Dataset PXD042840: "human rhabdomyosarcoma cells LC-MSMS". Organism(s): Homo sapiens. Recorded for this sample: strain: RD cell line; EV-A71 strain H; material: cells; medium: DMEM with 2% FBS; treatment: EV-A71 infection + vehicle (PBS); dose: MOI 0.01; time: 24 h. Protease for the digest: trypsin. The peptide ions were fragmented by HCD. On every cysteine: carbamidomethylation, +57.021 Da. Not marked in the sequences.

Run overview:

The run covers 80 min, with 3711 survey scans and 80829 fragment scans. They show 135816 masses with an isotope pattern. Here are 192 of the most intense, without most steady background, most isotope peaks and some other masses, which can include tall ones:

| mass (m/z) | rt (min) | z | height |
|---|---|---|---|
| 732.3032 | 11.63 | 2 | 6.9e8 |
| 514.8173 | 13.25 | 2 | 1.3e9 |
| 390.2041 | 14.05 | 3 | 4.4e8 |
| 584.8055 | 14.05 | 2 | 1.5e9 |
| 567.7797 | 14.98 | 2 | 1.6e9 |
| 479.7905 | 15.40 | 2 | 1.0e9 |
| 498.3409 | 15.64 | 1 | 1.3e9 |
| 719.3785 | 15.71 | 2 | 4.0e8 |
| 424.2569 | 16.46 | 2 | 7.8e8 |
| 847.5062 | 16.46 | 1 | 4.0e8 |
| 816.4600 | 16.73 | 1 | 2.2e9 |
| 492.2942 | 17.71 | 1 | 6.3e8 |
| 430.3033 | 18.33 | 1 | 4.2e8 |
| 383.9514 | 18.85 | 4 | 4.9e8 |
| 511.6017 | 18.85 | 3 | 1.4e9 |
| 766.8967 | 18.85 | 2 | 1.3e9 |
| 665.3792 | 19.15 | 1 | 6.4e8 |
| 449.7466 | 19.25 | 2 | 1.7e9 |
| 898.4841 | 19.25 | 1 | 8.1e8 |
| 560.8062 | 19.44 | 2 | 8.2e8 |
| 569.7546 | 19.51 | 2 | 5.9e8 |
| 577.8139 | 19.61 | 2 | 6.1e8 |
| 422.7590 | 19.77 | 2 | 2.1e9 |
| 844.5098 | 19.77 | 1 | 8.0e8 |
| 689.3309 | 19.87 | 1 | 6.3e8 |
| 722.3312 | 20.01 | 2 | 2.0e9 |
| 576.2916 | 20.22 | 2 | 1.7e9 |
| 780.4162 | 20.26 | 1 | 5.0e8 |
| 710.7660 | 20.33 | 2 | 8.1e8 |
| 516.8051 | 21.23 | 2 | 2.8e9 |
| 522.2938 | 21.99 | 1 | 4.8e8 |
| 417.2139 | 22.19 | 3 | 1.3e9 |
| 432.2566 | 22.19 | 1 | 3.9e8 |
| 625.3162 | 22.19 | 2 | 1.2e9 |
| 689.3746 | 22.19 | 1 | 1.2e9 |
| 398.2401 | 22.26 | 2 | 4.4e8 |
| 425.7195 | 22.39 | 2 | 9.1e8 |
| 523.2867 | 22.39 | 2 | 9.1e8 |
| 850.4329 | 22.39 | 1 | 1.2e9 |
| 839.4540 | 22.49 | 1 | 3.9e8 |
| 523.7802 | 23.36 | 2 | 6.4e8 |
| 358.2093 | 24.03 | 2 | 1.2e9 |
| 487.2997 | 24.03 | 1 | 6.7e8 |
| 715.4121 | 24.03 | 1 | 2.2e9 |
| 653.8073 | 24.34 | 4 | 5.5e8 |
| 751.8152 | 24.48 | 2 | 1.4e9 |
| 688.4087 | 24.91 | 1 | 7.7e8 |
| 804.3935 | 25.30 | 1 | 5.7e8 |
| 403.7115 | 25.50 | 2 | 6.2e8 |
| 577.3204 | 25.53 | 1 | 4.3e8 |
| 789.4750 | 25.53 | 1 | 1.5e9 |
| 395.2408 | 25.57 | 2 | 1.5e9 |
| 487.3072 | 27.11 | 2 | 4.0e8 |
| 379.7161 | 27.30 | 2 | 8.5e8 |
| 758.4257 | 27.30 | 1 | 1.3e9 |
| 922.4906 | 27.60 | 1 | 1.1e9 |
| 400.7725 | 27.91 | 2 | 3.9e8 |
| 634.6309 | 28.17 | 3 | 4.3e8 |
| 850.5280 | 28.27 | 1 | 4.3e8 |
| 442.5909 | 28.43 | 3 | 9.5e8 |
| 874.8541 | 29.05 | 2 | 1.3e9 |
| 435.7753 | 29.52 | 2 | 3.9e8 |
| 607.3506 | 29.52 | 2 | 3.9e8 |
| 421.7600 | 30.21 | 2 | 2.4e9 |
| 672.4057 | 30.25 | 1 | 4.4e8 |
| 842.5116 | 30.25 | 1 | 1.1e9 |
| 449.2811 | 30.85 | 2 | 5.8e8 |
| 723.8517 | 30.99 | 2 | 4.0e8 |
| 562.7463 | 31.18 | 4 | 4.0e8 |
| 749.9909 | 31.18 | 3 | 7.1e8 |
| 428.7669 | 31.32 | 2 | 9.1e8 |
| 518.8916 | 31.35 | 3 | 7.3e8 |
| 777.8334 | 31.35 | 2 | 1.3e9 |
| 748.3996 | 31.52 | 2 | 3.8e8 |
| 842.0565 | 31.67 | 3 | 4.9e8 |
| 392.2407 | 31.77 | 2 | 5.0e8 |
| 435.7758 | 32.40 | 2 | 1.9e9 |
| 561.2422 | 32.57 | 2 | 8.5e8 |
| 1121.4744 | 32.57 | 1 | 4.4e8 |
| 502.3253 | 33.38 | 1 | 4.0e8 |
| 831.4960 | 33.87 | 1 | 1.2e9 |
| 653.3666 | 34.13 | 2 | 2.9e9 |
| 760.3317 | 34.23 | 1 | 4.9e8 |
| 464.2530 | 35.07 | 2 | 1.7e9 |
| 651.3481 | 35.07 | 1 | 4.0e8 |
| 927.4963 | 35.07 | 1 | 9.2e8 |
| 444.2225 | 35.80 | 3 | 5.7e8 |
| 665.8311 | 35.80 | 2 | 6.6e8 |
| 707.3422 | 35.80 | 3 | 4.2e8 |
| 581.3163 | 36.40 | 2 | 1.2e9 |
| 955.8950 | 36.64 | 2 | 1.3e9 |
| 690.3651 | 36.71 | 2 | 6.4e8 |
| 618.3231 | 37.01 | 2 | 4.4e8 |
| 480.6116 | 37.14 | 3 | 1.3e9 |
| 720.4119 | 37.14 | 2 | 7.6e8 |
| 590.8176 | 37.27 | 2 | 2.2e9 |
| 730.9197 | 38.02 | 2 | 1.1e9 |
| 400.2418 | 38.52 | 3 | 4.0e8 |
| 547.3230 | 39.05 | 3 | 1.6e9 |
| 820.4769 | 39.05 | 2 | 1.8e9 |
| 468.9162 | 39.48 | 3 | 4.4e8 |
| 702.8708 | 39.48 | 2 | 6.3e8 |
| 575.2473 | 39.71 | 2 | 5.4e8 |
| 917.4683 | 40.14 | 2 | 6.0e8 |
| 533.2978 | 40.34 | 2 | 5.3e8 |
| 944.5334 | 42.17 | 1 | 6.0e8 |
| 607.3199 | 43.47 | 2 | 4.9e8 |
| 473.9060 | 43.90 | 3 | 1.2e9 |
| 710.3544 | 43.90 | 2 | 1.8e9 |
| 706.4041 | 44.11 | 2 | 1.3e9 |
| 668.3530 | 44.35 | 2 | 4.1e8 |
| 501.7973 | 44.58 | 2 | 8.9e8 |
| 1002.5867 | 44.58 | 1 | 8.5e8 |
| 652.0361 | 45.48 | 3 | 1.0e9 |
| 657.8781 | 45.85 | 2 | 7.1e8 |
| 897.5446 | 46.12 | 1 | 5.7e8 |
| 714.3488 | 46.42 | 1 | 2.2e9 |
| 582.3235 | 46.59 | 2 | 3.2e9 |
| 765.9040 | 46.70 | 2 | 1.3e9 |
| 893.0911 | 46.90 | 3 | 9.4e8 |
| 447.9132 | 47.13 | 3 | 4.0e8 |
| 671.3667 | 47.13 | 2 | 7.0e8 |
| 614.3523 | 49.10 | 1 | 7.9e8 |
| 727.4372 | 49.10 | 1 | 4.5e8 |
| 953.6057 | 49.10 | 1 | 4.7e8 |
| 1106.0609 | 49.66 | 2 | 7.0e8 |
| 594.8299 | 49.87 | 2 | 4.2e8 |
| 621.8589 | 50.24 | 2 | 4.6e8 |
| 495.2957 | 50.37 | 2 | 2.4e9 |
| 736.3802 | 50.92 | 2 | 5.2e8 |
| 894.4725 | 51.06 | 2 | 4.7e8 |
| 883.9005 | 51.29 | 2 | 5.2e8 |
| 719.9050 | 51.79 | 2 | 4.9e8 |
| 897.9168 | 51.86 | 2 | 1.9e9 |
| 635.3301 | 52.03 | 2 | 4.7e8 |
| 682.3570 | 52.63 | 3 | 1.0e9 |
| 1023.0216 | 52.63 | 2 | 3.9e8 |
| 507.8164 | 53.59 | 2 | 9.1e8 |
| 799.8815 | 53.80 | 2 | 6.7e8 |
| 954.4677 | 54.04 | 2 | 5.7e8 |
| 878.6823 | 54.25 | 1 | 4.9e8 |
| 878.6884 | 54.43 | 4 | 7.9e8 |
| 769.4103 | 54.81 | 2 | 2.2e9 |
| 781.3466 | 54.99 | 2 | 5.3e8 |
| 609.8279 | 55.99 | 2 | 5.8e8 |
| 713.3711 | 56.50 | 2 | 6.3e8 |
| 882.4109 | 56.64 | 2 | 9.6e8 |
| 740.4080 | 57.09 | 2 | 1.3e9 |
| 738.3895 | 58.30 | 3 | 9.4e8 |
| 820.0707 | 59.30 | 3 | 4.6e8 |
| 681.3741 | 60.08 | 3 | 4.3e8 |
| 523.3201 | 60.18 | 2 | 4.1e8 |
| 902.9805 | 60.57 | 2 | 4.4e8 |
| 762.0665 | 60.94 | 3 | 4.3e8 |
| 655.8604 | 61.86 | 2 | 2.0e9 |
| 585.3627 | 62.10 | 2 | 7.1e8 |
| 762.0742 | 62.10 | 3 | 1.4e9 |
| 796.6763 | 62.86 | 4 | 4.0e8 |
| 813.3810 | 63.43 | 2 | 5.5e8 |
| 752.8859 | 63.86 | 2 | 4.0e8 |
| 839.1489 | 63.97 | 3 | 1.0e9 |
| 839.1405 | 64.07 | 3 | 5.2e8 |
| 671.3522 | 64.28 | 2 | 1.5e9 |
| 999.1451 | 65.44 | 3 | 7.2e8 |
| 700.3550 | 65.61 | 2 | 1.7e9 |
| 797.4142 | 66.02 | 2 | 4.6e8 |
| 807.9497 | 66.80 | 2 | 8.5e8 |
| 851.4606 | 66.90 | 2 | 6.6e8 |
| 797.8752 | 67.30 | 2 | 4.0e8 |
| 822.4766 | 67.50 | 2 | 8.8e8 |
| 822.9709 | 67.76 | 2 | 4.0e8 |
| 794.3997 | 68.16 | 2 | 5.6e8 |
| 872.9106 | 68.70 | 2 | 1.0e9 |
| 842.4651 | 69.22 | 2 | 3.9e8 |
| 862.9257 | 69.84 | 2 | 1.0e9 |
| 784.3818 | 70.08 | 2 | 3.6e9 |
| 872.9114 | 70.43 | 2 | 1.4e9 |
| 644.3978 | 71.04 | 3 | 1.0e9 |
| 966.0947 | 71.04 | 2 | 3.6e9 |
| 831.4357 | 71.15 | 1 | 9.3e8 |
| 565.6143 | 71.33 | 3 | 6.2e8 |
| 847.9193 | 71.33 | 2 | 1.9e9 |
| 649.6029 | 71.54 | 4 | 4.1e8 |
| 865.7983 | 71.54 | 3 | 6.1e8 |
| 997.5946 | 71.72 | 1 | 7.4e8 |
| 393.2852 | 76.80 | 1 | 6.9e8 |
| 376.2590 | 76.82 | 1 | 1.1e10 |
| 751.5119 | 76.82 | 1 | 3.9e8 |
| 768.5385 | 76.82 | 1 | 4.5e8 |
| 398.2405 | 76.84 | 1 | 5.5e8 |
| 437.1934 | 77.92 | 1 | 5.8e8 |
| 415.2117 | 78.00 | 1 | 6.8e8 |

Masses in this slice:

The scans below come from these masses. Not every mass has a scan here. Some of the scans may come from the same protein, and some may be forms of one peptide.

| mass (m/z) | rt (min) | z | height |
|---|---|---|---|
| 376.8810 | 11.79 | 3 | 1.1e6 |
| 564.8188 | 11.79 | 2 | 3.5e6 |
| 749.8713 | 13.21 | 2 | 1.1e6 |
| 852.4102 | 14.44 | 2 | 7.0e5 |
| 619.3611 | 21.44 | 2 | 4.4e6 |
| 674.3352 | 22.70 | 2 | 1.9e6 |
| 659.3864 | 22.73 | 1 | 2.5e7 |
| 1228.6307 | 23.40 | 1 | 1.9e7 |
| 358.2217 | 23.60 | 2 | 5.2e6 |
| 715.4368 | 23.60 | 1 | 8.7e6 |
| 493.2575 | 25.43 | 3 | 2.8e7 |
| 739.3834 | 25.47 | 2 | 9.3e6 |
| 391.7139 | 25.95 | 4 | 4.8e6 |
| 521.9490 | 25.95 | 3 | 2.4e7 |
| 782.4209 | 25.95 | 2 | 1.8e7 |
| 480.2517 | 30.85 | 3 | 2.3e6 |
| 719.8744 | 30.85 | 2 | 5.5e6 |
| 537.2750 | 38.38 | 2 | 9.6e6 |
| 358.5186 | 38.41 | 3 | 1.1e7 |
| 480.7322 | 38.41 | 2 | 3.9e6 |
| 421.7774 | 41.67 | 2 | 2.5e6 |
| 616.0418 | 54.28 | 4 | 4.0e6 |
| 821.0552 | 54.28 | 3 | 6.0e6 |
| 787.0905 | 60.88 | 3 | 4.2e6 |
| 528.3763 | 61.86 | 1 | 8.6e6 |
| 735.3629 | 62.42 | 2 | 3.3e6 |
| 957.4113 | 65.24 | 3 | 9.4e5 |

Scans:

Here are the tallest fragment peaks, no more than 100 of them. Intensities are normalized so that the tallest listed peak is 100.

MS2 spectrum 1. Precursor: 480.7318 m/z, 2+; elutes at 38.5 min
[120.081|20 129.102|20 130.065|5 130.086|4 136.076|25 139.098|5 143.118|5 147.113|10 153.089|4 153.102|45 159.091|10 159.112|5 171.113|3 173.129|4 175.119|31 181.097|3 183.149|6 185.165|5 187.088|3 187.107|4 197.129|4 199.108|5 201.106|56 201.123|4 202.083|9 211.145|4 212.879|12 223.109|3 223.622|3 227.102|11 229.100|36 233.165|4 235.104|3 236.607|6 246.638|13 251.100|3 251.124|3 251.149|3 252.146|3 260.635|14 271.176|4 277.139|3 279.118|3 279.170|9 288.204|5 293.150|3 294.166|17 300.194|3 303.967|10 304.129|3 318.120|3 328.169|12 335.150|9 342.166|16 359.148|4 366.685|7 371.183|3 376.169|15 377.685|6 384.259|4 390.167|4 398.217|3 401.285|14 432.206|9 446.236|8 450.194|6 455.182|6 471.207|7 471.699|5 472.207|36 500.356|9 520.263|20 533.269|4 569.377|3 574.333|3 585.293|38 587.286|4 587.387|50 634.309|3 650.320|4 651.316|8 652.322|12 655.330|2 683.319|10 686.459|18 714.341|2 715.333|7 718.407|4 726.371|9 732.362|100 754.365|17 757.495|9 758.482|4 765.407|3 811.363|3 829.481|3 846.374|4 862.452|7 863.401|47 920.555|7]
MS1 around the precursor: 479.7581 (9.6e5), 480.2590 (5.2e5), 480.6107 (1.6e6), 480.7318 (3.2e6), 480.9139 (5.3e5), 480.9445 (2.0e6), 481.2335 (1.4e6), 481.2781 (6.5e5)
Possible sequences:
  PMFLHCR: high, 99%
Labelled peaks: 120.081 imm. F, 175.119 y1, 201.106 a2, 229.100 b2, 251.149 internal-LH, 279.118 internal-MF, 293.150 y4 2+, 318.120 y2-NH3, 335.150 y2, 366.685 y5 2+, 376.169 b3, 398.217 internal-FLH, 432.206 y6 2+, 455.182 y3-NH3, 472.207 y3, 585.293 y4, 715.333 y5-NH3, 732.362 y5, 846.374 y6-NH3, 863.401 y6

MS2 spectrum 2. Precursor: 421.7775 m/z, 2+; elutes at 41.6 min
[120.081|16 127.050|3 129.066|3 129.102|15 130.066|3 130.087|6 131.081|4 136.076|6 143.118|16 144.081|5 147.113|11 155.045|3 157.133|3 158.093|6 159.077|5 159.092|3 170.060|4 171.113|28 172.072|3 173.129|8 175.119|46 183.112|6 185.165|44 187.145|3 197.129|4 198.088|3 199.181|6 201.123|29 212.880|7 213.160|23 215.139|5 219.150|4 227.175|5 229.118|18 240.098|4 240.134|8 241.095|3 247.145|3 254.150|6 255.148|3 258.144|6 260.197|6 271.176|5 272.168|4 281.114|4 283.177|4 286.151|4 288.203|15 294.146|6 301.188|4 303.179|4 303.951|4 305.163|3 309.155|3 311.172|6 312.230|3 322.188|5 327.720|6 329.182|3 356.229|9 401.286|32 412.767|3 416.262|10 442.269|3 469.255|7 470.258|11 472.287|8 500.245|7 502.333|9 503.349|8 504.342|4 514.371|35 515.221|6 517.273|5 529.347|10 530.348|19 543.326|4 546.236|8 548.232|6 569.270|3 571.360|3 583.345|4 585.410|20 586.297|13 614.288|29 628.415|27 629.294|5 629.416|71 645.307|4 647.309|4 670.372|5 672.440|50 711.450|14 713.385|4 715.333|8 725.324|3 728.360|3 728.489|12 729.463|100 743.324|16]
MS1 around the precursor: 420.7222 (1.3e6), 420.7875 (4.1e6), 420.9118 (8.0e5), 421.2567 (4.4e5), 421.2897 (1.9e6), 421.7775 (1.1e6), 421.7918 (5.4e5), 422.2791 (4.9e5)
Possible sequences:
  LGSALLIR: high, 99%
Labelled peaks: 143.118 a2, 158.093 y1-NH3, 171.113 b2, 175.119 y1, 240.134 b3-H2O, 258.144 b3, 271.176 y2-NH3, 288.203 y2, 301.188 a4, 311.172 b4-H2O, 327.720 y6-H2O 2+, 329.182 b4, 356.229 y7-H2O 2+, 401.286 y3, 412.767 precursor-H2O 2+, 442.269 b5, 514.371 y4, 585.410 y5, 672.440 y6, 711.450 y7-H2O, 729.463 y7

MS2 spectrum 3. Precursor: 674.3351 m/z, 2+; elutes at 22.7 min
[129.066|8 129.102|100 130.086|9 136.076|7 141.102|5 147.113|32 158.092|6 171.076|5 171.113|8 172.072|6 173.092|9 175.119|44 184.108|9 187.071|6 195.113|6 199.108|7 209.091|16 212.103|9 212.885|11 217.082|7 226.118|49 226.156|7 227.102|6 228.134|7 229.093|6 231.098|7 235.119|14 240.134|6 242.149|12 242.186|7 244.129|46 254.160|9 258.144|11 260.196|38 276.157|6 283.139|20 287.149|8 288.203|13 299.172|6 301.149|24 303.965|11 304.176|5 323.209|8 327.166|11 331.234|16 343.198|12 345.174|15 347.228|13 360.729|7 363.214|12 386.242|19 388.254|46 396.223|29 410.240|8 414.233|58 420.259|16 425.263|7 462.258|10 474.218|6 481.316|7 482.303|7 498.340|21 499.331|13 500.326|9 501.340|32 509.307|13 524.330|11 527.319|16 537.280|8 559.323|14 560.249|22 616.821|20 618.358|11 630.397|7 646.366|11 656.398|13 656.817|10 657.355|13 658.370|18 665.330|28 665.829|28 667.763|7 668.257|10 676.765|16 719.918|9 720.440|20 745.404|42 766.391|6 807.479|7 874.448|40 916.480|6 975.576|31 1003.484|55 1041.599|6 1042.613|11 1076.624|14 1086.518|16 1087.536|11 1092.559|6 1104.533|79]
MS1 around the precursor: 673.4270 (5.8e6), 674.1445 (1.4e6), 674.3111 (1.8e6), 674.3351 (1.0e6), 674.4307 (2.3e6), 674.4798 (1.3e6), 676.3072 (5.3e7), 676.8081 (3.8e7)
Possible sequences:
  DKTEESCPILR: high, 99%
Labelled peaks: 158.092 y1-NH3, 175.119 y1, 226.118 b2-H2O, 227.102 b2-NH3, 244.129 b2, 288.203 y2, 327.166 b3-H2O, 345.174 b3, 474.218 b4, 481.316 y4-NH3, 498.340 y4, 616.821 y10 2+, 658.370 y5, 665.330 precursor-H2O 2+, 665.829 precursor-H2O 2+ 13C, 745.404 y6, 874.448 y7, 1003.484 y8, 1086.518 y9-H2O, 1104.533 y9

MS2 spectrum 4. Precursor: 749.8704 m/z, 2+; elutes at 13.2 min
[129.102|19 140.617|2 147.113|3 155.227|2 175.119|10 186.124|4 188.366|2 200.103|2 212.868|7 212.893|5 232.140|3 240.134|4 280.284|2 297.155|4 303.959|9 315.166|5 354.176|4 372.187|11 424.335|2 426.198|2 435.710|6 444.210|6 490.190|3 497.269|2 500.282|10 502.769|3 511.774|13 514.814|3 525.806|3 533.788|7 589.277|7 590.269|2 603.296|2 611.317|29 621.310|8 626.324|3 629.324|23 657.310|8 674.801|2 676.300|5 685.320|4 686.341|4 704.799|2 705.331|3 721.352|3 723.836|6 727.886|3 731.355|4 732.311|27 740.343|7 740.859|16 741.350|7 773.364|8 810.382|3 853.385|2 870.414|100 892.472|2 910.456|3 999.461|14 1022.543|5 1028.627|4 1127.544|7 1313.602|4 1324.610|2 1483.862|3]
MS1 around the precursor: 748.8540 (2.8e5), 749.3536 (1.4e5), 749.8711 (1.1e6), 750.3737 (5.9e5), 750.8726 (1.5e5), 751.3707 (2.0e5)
Possible sequences:
  GKGEKEPPSPGMER: high, 99%
Labelled peaks: 175.119 y1, 186.124 b2, 297.155 internal-KGE-H2O, 315.166 internal-KGE, 354.176 b4-H2O, 372.187 b4, 435.710 y8 2+, 444.210 internal-GEKE, 500.282 b5, 589.277 y5, 611.317 b6-H2O, 629.324 b6, 657.310 y12 2+, 676.300 y6, 721.352 y13 2+, 740.859 precursor-H2O 2+, 741.350 precursor-NH3 2+, 773.364 y7, 853.385 y8-NH3, 870.414 y8, 910.456 b9, 999.461 y9, 1127.544 y10, 1313.602 y12, 1324.610 b13

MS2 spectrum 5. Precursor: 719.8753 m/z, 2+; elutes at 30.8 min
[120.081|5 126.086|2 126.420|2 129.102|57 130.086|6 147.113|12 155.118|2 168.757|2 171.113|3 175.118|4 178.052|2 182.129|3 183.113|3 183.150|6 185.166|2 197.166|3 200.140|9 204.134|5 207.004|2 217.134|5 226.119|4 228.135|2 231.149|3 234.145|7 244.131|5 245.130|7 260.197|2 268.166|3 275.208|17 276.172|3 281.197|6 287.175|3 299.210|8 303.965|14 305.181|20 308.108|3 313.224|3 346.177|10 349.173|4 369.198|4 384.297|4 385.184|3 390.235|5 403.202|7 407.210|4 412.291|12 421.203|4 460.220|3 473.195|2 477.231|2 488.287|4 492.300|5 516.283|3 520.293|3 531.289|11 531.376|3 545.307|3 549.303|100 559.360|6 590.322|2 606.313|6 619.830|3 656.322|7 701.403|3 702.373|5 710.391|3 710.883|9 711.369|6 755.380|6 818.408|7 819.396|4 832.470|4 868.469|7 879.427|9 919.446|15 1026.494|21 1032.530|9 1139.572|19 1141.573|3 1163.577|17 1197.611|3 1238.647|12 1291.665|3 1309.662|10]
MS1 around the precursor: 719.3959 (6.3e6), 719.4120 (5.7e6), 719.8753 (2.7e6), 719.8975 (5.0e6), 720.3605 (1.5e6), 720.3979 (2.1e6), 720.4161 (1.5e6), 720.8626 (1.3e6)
Possible sequences:
  KFMITGGNLQDSK: high, 99%
Labelled peaks: 120.081 imm. F, 129.102 y1-H2O, 130.086 y1-NH3, 147.113 y1, 234.145 y2, 276.172 b2, 349.173 y3, 407.210 b3, 460.220 y9 2+, 477.231 y4, 492.300 a4, 520.293 b4, 590.322 y5, 711.369 precursor-NH3 2+, 818.408 y8, 919.446 y9, 1032.530 y10, 1163.577 y11

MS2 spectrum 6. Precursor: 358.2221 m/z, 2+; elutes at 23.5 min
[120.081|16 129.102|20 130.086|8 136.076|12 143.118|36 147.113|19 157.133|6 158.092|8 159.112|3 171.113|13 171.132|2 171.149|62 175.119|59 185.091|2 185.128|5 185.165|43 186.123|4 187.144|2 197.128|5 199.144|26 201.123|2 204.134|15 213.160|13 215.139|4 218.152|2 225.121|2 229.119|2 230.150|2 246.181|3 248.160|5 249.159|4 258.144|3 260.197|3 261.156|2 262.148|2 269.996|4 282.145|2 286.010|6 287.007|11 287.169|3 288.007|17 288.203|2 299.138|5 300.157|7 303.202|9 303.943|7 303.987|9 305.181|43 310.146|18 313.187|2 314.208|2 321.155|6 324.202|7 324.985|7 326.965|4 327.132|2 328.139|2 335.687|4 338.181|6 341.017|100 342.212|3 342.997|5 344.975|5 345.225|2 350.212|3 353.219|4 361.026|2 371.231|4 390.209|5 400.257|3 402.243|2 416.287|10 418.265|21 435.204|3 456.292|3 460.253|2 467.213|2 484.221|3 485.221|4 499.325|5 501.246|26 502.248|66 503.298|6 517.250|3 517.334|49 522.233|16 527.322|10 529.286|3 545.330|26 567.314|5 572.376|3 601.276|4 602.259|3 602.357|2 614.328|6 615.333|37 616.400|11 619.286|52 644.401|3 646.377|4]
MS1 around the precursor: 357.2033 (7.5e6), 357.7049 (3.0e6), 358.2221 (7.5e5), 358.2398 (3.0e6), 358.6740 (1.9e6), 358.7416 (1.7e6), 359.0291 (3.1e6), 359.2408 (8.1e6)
Possible sequences:
  AVEIGVK: fairly high, 90%
Labelled peaks: 129.102 y1-H2O, 130.086 y1-NH3, 143.118 a2, 147.113 y1, 171.113 b2, 246.181 y2, 282.145 b3-H2O, 300.157 b3, 303.202 y3, 416.287 y4, 527.322 y5-H2O, 545.330 y5, 644.401 y6

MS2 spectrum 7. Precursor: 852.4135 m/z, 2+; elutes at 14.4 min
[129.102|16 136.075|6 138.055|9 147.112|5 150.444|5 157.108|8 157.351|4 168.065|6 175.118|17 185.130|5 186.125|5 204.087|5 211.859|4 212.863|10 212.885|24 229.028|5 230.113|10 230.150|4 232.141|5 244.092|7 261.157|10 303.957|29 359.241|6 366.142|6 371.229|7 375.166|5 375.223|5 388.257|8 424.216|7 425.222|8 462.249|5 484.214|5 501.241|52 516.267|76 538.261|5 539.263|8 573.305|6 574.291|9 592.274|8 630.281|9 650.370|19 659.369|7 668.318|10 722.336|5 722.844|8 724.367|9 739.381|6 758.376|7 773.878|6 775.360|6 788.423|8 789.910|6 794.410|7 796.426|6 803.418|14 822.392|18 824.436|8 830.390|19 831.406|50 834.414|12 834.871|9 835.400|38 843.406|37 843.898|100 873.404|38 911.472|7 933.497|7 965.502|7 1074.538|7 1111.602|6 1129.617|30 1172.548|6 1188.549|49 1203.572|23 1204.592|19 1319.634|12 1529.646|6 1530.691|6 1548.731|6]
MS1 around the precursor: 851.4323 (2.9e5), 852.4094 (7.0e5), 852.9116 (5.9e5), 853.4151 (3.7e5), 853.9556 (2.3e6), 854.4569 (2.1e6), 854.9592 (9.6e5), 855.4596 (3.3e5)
Possible sequences:
  RQTDEKDTVDFHGR: high, 99%
Labelled peaks: 157.108 y1-H2O, 175.118 y1, 230.113 internal-QT, 232.141 y2, 484.214 b4-NH3, 501.241 b4, 516.267 y4, 630.281 b5, 668.318 b11 2+, 758.376 b6, 831.406 y7, 843.406 precursor-H2O 2+, 843.898 precursor-NH3 2+, 873.404 b7, 1074.538 y9, 1188.549 b10, 1203.572 y10, 1530.691 y13-NH3

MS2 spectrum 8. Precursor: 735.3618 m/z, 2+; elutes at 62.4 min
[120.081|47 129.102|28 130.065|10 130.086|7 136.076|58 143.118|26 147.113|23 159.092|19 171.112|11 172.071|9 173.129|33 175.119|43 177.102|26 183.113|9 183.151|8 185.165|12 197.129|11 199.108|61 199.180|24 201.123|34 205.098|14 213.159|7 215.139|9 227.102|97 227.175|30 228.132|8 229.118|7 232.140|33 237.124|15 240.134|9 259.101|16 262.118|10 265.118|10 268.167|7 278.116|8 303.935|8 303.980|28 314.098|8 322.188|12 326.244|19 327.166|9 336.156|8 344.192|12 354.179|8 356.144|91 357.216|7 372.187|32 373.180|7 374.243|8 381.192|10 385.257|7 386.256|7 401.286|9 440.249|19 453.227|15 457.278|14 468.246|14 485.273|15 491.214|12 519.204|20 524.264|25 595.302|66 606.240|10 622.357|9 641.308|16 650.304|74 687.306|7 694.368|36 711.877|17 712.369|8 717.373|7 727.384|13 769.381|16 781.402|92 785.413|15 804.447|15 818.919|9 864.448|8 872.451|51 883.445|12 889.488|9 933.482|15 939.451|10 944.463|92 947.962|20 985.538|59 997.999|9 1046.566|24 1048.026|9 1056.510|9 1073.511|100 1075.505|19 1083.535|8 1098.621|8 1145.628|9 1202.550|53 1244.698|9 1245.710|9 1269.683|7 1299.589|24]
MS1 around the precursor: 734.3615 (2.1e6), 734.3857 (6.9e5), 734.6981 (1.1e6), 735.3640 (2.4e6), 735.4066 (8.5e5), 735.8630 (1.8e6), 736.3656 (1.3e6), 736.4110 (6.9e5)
Possible sequences:
  GLPEEYSVAAMFR: high, 99%
Labelled peaks: 120.081 imm. F, 136.076 imm. Y, 143.118 a2, 171.112 b2, 175.119 y1, 268.167 b3, 322.188 y2, 356.144 internal-PEE, 453.227 y3, 519.204 internal-PEEY, 524.264 y4, 595.302 y5, 606.240 internal-PEEYS, 650.304 y11 2+, 694.368 y6, 781.402 y7, 944.463 y8, 1073.511 y9, 1202.550 y10, 1299.589 y11
Looks chimeric with: LIVVLEGASLETVK (2+, m/z 735.94): 147.113 y1, 227.175 b2, 326.244 b3, 804.447 y8, 933.482 y9, 1046.566 y10

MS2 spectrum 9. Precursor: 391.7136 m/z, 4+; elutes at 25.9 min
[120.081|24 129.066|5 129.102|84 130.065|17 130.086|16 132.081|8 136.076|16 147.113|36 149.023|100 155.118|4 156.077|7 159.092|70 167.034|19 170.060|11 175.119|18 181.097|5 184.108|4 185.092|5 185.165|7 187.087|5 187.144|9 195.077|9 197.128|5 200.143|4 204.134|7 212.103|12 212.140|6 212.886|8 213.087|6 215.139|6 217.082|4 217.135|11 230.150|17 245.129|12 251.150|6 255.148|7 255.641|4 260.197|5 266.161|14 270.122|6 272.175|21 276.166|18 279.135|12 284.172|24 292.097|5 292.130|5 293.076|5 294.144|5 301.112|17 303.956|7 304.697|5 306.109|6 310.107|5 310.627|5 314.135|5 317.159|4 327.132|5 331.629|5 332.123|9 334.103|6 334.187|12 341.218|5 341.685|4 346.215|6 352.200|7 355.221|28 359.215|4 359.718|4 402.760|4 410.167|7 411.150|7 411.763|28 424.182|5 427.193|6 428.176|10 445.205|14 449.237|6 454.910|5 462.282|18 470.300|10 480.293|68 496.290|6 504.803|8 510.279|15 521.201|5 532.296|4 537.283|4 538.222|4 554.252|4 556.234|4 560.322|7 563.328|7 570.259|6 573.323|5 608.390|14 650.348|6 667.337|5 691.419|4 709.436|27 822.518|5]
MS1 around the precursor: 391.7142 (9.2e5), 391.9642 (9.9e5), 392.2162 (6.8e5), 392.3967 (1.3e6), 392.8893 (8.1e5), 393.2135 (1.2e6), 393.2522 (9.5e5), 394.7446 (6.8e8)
Possible sequences:
  NPDTQWITKPVHK: high, 99%
Labelled peaks: 129.102 y1-H2O, 130.086 y1-NH3, 147.113 y1, 159.092 imm. W, 184.108 a2, 195.077 b2-NH3, 212.103 b2, 266.161 y2-H2O, 284.172 y2, 304.697 y5 2+, 310.107 b3-NH3, 314.135 internal-PDT, 327.132 b3, 334.187 internal-PVH, 346.215 y6-H2O 2+, 355.221 y6 2+, 402.760 y7-H2O 2+, 410.167 b4-H2O, 411.150 b4-NH3, 411.763 y7 2+, 428.176 b4, 462.282 y4-H2O, 480.293 y4, 496.290 y8-NH3 2+, 504.803 y8 2+, 538.222 b5-H2O, 556.234 b5, 560.322 y9-NH3 2+, 608.390 y5, 691.419 y6-H2O, 709.436 y6, 822.518 y7

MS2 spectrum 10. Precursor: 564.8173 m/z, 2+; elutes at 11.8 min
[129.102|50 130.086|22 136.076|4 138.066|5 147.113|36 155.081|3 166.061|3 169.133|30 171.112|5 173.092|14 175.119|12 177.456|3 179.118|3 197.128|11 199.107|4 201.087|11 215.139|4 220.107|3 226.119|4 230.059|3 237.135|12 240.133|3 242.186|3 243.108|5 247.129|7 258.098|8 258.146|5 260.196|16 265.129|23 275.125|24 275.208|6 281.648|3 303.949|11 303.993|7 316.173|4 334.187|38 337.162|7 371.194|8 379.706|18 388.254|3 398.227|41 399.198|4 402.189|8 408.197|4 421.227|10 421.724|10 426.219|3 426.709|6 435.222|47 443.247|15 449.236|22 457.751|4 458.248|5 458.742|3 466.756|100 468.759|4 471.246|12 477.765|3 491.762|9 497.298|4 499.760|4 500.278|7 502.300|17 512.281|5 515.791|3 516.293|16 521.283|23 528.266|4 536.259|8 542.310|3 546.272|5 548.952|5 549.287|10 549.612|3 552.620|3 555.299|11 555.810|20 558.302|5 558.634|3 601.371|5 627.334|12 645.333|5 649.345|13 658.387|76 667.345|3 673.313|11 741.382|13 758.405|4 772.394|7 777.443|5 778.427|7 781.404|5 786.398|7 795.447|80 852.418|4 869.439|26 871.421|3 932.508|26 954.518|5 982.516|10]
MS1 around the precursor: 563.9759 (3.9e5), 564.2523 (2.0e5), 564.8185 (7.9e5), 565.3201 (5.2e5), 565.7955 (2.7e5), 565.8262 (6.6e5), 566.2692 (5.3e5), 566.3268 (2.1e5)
Possible sequences:
  PVHHGVNQLK: high, 99%
Labelled peaks: 129.102 y1-H2O, 130.086 y1-NH3, 147.113 y1, 169.133 a2, 179.118 b2-H2O, 197.128 b2, 237.135 internal-VH, 242.186 y2-H2O, 243.108 internal-NQ, 247.129 internal-HH-CO, 260.196 y2, 275.125 internal-HH, 316.173 b3-H2O, 334.187 b3, 371.194 b7 2+, 388.254 y3, 398.227 y7 2+, 399.198 internal-GVNQ, 408.197 internal-HGVN, 426.219 b8-H2O 2+, 426.709 b8-NH3 2+, 435.222 b8 2+, 458.248 y8-NH3 2+, 466.756 y8 2+, 471.246 b4, 491.762 b9 2+, 502.300 y4, 516.293 y9 2+, 528.266 b5, 555.810 precursor-H2O 2+, 601.371 y5, 627.334 b6, 658.387 y6, 741.382 b7, 778.427 y7-NH3, 795.447 y7, 852.418 b8-NH3, 869.439 b8, 932.508 y8, 982.516 b9

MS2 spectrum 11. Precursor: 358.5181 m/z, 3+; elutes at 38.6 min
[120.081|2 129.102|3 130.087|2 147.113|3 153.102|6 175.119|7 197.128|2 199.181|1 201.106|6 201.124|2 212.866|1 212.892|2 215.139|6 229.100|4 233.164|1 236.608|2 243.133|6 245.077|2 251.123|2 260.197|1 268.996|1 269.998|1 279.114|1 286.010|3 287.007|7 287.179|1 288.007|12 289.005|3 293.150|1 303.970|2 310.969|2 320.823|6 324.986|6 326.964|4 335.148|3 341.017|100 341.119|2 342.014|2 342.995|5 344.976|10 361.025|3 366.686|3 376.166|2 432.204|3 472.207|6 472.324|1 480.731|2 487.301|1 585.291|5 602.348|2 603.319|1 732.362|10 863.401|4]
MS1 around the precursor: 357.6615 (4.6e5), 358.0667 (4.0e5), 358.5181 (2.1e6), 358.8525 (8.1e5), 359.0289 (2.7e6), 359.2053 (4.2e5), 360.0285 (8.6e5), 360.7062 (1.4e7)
Against scan 1, the neutral mass is about 113.08 Da heavier. The two peak together, so the shorter may have broken off the longer in the ion source. The peaks in common include scan 1's y2, y3, y4, y4 2+, y5, y5 2+, y6 and y6 2+.
Possible sequences:
  LPMFLHCR: high, 99%
Labelled peaks: 120.081 imm. F, 175.119 y1, 236.608 y3 2+, 293.150 y4 2+, 320.823 y7 3+, 335.148 y2, 366.686 y5 2+, 432.204 y6 2+, 472.207 y3, 480.731 y7 2+, 585.291 y4, 732.362 y5, 863.401 y6

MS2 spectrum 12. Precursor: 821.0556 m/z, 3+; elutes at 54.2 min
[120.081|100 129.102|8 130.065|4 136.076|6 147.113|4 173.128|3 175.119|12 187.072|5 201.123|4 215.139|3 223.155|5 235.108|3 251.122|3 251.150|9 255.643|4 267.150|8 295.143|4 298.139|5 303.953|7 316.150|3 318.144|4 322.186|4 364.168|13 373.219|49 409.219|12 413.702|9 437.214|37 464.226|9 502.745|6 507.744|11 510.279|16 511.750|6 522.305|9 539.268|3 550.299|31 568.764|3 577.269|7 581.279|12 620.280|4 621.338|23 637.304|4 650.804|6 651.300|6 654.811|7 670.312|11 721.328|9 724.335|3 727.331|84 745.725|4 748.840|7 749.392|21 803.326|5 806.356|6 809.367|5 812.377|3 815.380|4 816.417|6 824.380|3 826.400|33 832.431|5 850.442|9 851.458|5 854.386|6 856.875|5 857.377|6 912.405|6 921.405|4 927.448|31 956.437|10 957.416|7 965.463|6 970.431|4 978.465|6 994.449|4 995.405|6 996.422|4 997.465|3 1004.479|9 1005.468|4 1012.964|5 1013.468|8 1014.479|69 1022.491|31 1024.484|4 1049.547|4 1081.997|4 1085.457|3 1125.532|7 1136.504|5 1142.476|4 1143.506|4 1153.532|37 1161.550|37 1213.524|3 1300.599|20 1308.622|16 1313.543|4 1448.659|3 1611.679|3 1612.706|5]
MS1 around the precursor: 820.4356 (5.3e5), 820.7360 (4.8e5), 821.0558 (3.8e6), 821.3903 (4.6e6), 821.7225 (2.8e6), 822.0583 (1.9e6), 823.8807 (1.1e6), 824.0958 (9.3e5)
Possible sequences:
  DALHLAQTN(deam)GMFFSTVGCHPTR: high, 99%
Labelled peaks: 120.081 imm. F, 173.128 internal-TV-CO, 175.119 y1, 187.072 b2, 201.123 internal-TV, 223.155 internal-LH-CO, 235.108 internal-FS, 251.150 internal-LH, 255.643 y4 2+, 267.150 internal-FF-CO, 295.143 internal-FF, 322.186 internal-ALH, 364.168 y6 2+, 373.219 y3, 409.219 a4, 413.702 y7 2+, 437.214 b4, 464.226 y8 2+, 502.745 b10-H2O 2+, 507.744 y9 2+, 510.279 y4, 511.750 b10 2+, 522.305 a5, 550.299 b5, 577.269 b11 2+, 581.279 y10 2+, 621.338 b6, 650.804 b12 2+, 651.300 b12 2+ 13C, 654.811 y11 2+, 670.312 y5, 724.335 b13 2+, 727.331 y6, 748.840 y13 2+, 749.392 b7, 806.356 y14 2+, 809.367 y7-NH3, 815.380 precursor-NH3 3+, 826.400 y7, 832.431 b8-H2O, 850.442 b8, 856.875 y15 2+, 857.377 y15 2+ 13C, 912.405 y16-NH3 2+, 927.448 y8, 956.437 y17 2+, 965.463 b9, 1004.479 b10-H2O, 1005.468 b10-NH3, 1012.964 y18 2+, 1013.468 y18 2+ 13C, 1014.479 y9, 1022.491 b10, 1125.532 a11, 1136.504 b11-NH3, 1153.532 b11, 1161.550 y10, 1300.599 b12, 1308.622 y11

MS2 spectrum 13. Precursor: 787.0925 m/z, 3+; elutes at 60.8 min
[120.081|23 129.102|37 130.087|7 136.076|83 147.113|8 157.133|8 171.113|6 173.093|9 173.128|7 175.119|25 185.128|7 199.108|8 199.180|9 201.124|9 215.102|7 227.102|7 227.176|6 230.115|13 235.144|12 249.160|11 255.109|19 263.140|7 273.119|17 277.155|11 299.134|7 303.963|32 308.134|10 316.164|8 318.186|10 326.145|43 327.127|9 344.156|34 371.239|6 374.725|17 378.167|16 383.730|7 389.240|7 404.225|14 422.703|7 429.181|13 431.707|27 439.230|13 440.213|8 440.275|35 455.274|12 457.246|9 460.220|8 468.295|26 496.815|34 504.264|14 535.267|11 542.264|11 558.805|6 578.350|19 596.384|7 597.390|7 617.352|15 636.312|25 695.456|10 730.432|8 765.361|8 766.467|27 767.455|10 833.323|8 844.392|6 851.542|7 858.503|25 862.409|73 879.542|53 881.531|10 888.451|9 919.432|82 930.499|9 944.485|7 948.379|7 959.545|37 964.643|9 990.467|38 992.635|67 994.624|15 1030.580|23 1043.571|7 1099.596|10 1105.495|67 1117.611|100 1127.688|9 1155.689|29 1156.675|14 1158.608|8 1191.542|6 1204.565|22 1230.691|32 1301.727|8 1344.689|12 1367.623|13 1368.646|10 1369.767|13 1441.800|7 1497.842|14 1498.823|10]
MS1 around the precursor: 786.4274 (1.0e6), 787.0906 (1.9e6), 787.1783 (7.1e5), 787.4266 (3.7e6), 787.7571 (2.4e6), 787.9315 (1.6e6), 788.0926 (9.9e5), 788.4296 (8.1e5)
Possible sequences:
  RIGQPTLLLYVDAGPETMTQR: high, 99%
Labelled peaks: 136.076 imm. Y, 171.113 internal-IG, 175.119 y1, 199.108 internal-PT, 199.180 internal-LL-CO, 215.102 internal-VD, 227.102 internal-PE, 227.176 internal-LL, 230.115 internal-TQ, 235.144 internal-YV-CO, 249.160 internal-LY-CO, 263.140 internal-YV, 277.155 internal-LY, 318.186 b6-H2O 2+, 374.725 b7-H2O 2+, 378.167 internal-YVD, 383.730 b7 2+, 404.225 y3, 422.703 y7-H2O 2+, 431.707 y7 2+, 440.275 b8 2+, 455.274 b4, 460.220 y8 2+, 496.815 b9 2+, 535.267 y4, 578.350 b10 2+, 636.312 y5, 765.361 y6, 844.392 y7-H2O, 851.542 a8, 862.409 y7, 879.542 b8, 919.432 y8, 944.485 y17-NH3 2+, 990.467 y9, 992.635 b9, 1105.495 y10, 1127.688 a10, 1155.689 b10, 1204.565 y11, 1367.623 y12, 1497.842 b14

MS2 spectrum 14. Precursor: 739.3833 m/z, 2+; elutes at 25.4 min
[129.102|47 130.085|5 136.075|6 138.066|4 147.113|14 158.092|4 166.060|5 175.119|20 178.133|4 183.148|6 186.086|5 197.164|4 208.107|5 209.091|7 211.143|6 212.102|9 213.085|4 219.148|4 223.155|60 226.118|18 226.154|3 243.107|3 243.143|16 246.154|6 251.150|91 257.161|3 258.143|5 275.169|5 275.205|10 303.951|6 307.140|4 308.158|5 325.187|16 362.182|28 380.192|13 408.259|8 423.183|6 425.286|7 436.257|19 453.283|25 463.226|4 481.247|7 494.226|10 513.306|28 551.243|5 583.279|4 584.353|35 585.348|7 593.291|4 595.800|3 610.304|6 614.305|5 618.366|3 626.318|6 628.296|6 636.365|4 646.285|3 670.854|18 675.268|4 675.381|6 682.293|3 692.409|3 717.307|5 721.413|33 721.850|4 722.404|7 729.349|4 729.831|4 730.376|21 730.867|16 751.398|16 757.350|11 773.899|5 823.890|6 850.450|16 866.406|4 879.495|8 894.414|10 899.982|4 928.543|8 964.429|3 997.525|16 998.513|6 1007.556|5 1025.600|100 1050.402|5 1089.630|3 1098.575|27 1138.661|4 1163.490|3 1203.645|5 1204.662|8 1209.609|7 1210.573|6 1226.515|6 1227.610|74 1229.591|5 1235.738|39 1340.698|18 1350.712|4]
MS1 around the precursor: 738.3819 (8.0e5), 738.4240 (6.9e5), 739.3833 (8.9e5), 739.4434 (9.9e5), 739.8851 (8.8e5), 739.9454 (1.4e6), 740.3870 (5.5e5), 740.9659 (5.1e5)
Possible sequences:
  HLETFEHPNVVR: high, 99%
Labelled peaks: 158.092 y1-NH3, 175.119 y1, 212.102 internal-PN, 223.155 a2, 251.150 b2, 257.161 y2-NH3, 362.182 b3-H2O, 380.192 b3, 463.226 b4-H2O, 481.247 b4, 584.353 y5, 610.304 b5-H2O, 614.305 y10 2+, 670.854 y11 2+, 721.413 y6, 730.376 precursor-H2O 2+, 730.867 precursor-NH3 2+, 757.350 b6, 850.450 y7, 894.414 b7, 997.525 y8, 1098.575 y9, 1209.609 y10-H2O, 1210.573 y10-NH3, 1227.610 y10, 1340.698 y11
Looks chimeric with: KNPLPPSVGVVDKK (2+, m/z 739.44): 147.113 y1, 453.283 b4, 928.543 y9, 1025.600 y10, 1235.738 y12

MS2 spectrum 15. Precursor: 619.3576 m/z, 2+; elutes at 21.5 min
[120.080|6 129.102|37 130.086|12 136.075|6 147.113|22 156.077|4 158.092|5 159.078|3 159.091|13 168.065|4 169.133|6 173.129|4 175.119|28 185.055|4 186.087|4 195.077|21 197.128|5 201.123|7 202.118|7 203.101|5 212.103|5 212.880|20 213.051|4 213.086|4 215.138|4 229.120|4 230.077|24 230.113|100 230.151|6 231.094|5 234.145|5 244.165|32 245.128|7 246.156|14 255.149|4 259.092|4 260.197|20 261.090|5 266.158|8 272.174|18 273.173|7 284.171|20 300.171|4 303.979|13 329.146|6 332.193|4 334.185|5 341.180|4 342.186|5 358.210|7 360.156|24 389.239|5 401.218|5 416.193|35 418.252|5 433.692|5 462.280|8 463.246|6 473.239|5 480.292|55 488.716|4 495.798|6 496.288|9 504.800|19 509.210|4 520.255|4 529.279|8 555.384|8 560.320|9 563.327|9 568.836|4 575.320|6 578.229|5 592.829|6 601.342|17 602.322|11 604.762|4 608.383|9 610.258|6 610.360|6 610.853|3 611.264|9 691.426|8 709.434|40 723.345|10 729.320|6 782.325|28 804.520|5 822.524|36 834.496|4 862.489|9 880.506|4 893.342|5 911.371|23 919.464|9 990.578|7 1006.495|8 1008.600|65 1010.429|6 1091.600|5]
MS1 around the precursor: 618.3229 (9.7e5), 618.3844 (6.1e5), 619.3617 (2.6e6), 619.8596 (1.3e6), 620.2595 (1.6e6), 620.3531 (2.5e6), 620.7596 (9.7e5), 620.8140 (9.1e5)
Relative to scan 9, the neutral mass is about 326.12 Da lighter. Shared peaks include that scan's y1, y2, y4, y5, y6, y7 and y8 2+. Moved by the same mass: scan 9's b5 to 230.113 (b2 here).
Possible sequences:
  TQWITKPVHK: high, 99%
Labelled peaks: 129.102 y1-H2O, 130.086 y1-NH3, 147.113 y1, 159.091 imm. W, 169.133 internal-PV-CO, 197.128 internal-PV, 202.118 a2, 212.103 b2-H2O, 213.086 b2-NH3, 215.138 internal-IT, 230.113 b2, 230.151 internal-TK, 272.174 internal-WI-CO, 284.171 y2, 300.171 internal-WI, 334.185 internal-PVH, 401.218 internal-WIT, 416.193 b3, 462.280 y4-H2O, 480.292 y4, 495.798 y8-H2O 2+, 496.288 y8-NH3 2+, 504.800 y8 2+, 529.279 b4, 560.320 y9-NH3 2+, 568.836 y9 2+, 608.383 y5, 610.360 precursor-H2O 2+, 610.853 precursor-NH3 2+, 691.426 y6-H2O, 709.434 y6, 804.520 y7-H2O, 822.524 y7, 990.578 y8-H2O, 1008.600 y8, 1091.600 b9

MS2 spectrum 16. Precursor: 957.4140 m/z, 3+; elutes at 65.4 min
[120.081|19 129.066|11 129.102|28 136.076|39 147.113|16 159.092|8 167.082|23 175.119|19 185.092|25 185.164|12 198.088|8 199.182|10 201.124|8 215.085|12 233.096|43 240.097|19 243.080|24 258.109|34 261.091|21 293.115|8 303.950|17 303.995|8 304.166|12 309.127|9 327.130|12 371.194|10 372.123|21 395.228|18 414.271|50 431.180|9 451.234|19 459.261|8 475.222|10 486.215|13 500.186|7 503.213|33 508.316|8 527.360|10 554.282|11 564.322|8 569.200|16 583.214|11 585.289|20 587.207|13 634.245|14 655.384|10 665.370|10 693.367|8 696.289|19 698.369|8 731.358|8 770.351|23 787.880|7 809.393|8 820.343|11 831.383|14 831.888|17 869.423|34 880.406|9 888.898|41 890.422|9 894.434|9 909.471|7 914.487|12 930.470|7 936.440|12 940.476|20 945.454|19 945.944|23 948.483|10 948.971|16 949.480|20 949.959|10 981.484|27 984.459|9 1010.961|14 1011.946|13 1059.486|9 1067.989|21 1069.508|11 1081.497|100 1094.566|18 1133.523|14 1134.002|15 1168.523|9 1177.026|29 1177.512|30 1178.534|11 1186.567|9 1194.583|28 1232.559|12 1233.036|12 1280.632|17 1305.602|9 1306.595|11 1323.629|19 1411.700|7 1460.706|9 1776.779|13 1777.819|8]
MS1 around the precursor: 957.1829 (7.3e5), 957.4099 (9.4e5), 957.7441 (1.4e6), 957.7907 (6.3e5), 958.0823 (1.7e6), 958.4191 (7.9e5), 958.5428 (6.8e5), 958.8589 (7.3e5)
Possible sequences:
  EMEQSMNMLN(deam)SNHELPDVSEFMTR: fairly high, 95%
Labelled peaks: 120.081 imm. F, 175.119 y1, 233.096 a2, 243.080 b2-H2O, 261.091 b2, 372.123 b3-H2O, 431.180 internal-DVSE, 500.186 b4-H2O, 554.282 y4, 587.207 b5-H2O, 770.351 y6, 787.880 y13 2+, 831.383 y14 2+, 831.888 y14 2+ 13C, 869.423 y7, 888.898 y15 2+, 936.440 y16-H2O 2+, 945.454 y16 2+, 984.459 y8, 1010.961 y17 2+, 1059.486 y18-NH3 2+, 1067.989 y18 2+, 1081.497 y9, 1133.523 y19 2+, 1168.523 y20-NH3 2+, 1177.026 y20 2+, 1194.583 y10, 1305.602 y11-H2O, 1306.595 y11-NH3, 1323.629 y11, 1460.706 y12, 1776.779 y15

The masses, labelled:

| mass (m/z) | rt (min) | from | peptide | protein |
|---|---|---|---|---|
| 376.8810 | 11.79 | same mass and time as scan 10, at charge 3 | PVHHGVNQLK | RPL15 |
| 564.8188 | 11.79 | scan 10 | PVHHGVNQLK | RPL15 |
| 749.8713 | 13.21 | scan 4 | GKGEKEPPSPGMER | RRP1 |
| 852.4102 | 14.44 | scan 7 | RQTDEKDTVDFHGR | COL19A1 |
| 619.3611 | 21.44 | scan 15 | TQWITKPVHK | RPL15 |
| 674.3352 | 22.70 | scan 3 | DKTEESCPILR | COL19A1 |
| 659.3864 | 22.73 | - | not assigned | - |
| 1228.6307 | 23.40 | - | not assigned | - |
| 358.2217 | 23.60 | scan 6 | AVEIGVK | TATDN1 (or a close relative) |
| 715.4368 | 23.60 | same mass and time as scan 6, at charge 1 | AVEIGVK | TATDN1 (or a close relative) |
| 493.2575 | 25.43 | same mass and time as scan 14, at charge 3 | HLETFEHPNVVR | CDK6 |
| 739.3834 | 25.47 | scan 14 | HLETFEHPNVVR | CDK6 |
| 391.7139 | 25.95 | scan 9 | NPDTQWITKPVHK | RPL15 |
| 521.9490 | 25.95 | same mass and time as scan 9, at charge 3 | NPDTQWITKPVHK | RPL15 |
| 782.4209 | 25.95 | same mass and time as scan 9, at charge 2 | NPDTQWITKPVHK | RPL15 |
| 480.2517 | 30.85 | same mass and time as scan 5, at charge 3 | KFMITGGNLQDSK | TATDN1 |
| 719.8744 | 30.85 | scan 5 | KFMITGGNLQDSK | TATDN1 |
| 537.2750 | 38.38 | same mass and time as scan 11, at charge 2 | LPMFLHCR | TATDN1 |
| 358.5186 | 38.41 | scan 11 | LPMFLHCR | TATDN1 |
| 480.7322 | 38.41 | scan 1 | PMFLHCR | TATDN1 |
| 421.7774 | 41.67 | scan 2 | LGSALLIR | COL19A1 |
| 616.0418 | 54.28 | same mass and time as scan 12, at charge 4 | DALHLAQTN(deam)GMFFSTVGCHPTR | TATDN1 |
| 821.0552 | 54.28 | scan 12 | DALHLAQTN(deam)GMFFSTVGCHPTR | TATDN1 |
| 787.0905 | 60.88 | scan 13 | RIGQPTLLLYVDAGPETMTQR | AK1 |
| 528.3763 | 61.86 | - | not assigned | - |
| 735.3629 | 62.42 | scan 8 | GLPEEYSVAAMFR | COL19A1 |
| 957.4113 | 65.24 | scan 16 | EMEQSMNMLN(deam)SNHELPDVSEFMTR | EMC7 |

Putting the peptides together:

- Scans 1, 5, 6, 11 and 12: 5 peptides of Deoxyribonuclease TATDN1 (TATDN1, Q6P1N9). These scans cover residues 39-80 and 144-151 of its 297 residues. 1 of the peptides could also come from a close relative.
- Scans 2, 3, 7 and 8: 4 peptides of Collagen alpha-1(XIX) chain (COL19A1, Q14993). These scans cover residues 28-38, 79-86, 95-107 and 195-208 of its 1142 residues.
- Scans 9, 10 and 15: 3 peptides of Large ribosomal subunit protein eL15 (RPL15, P61313). These scans cover residues 84-93 and 145-157 of its 204 residues.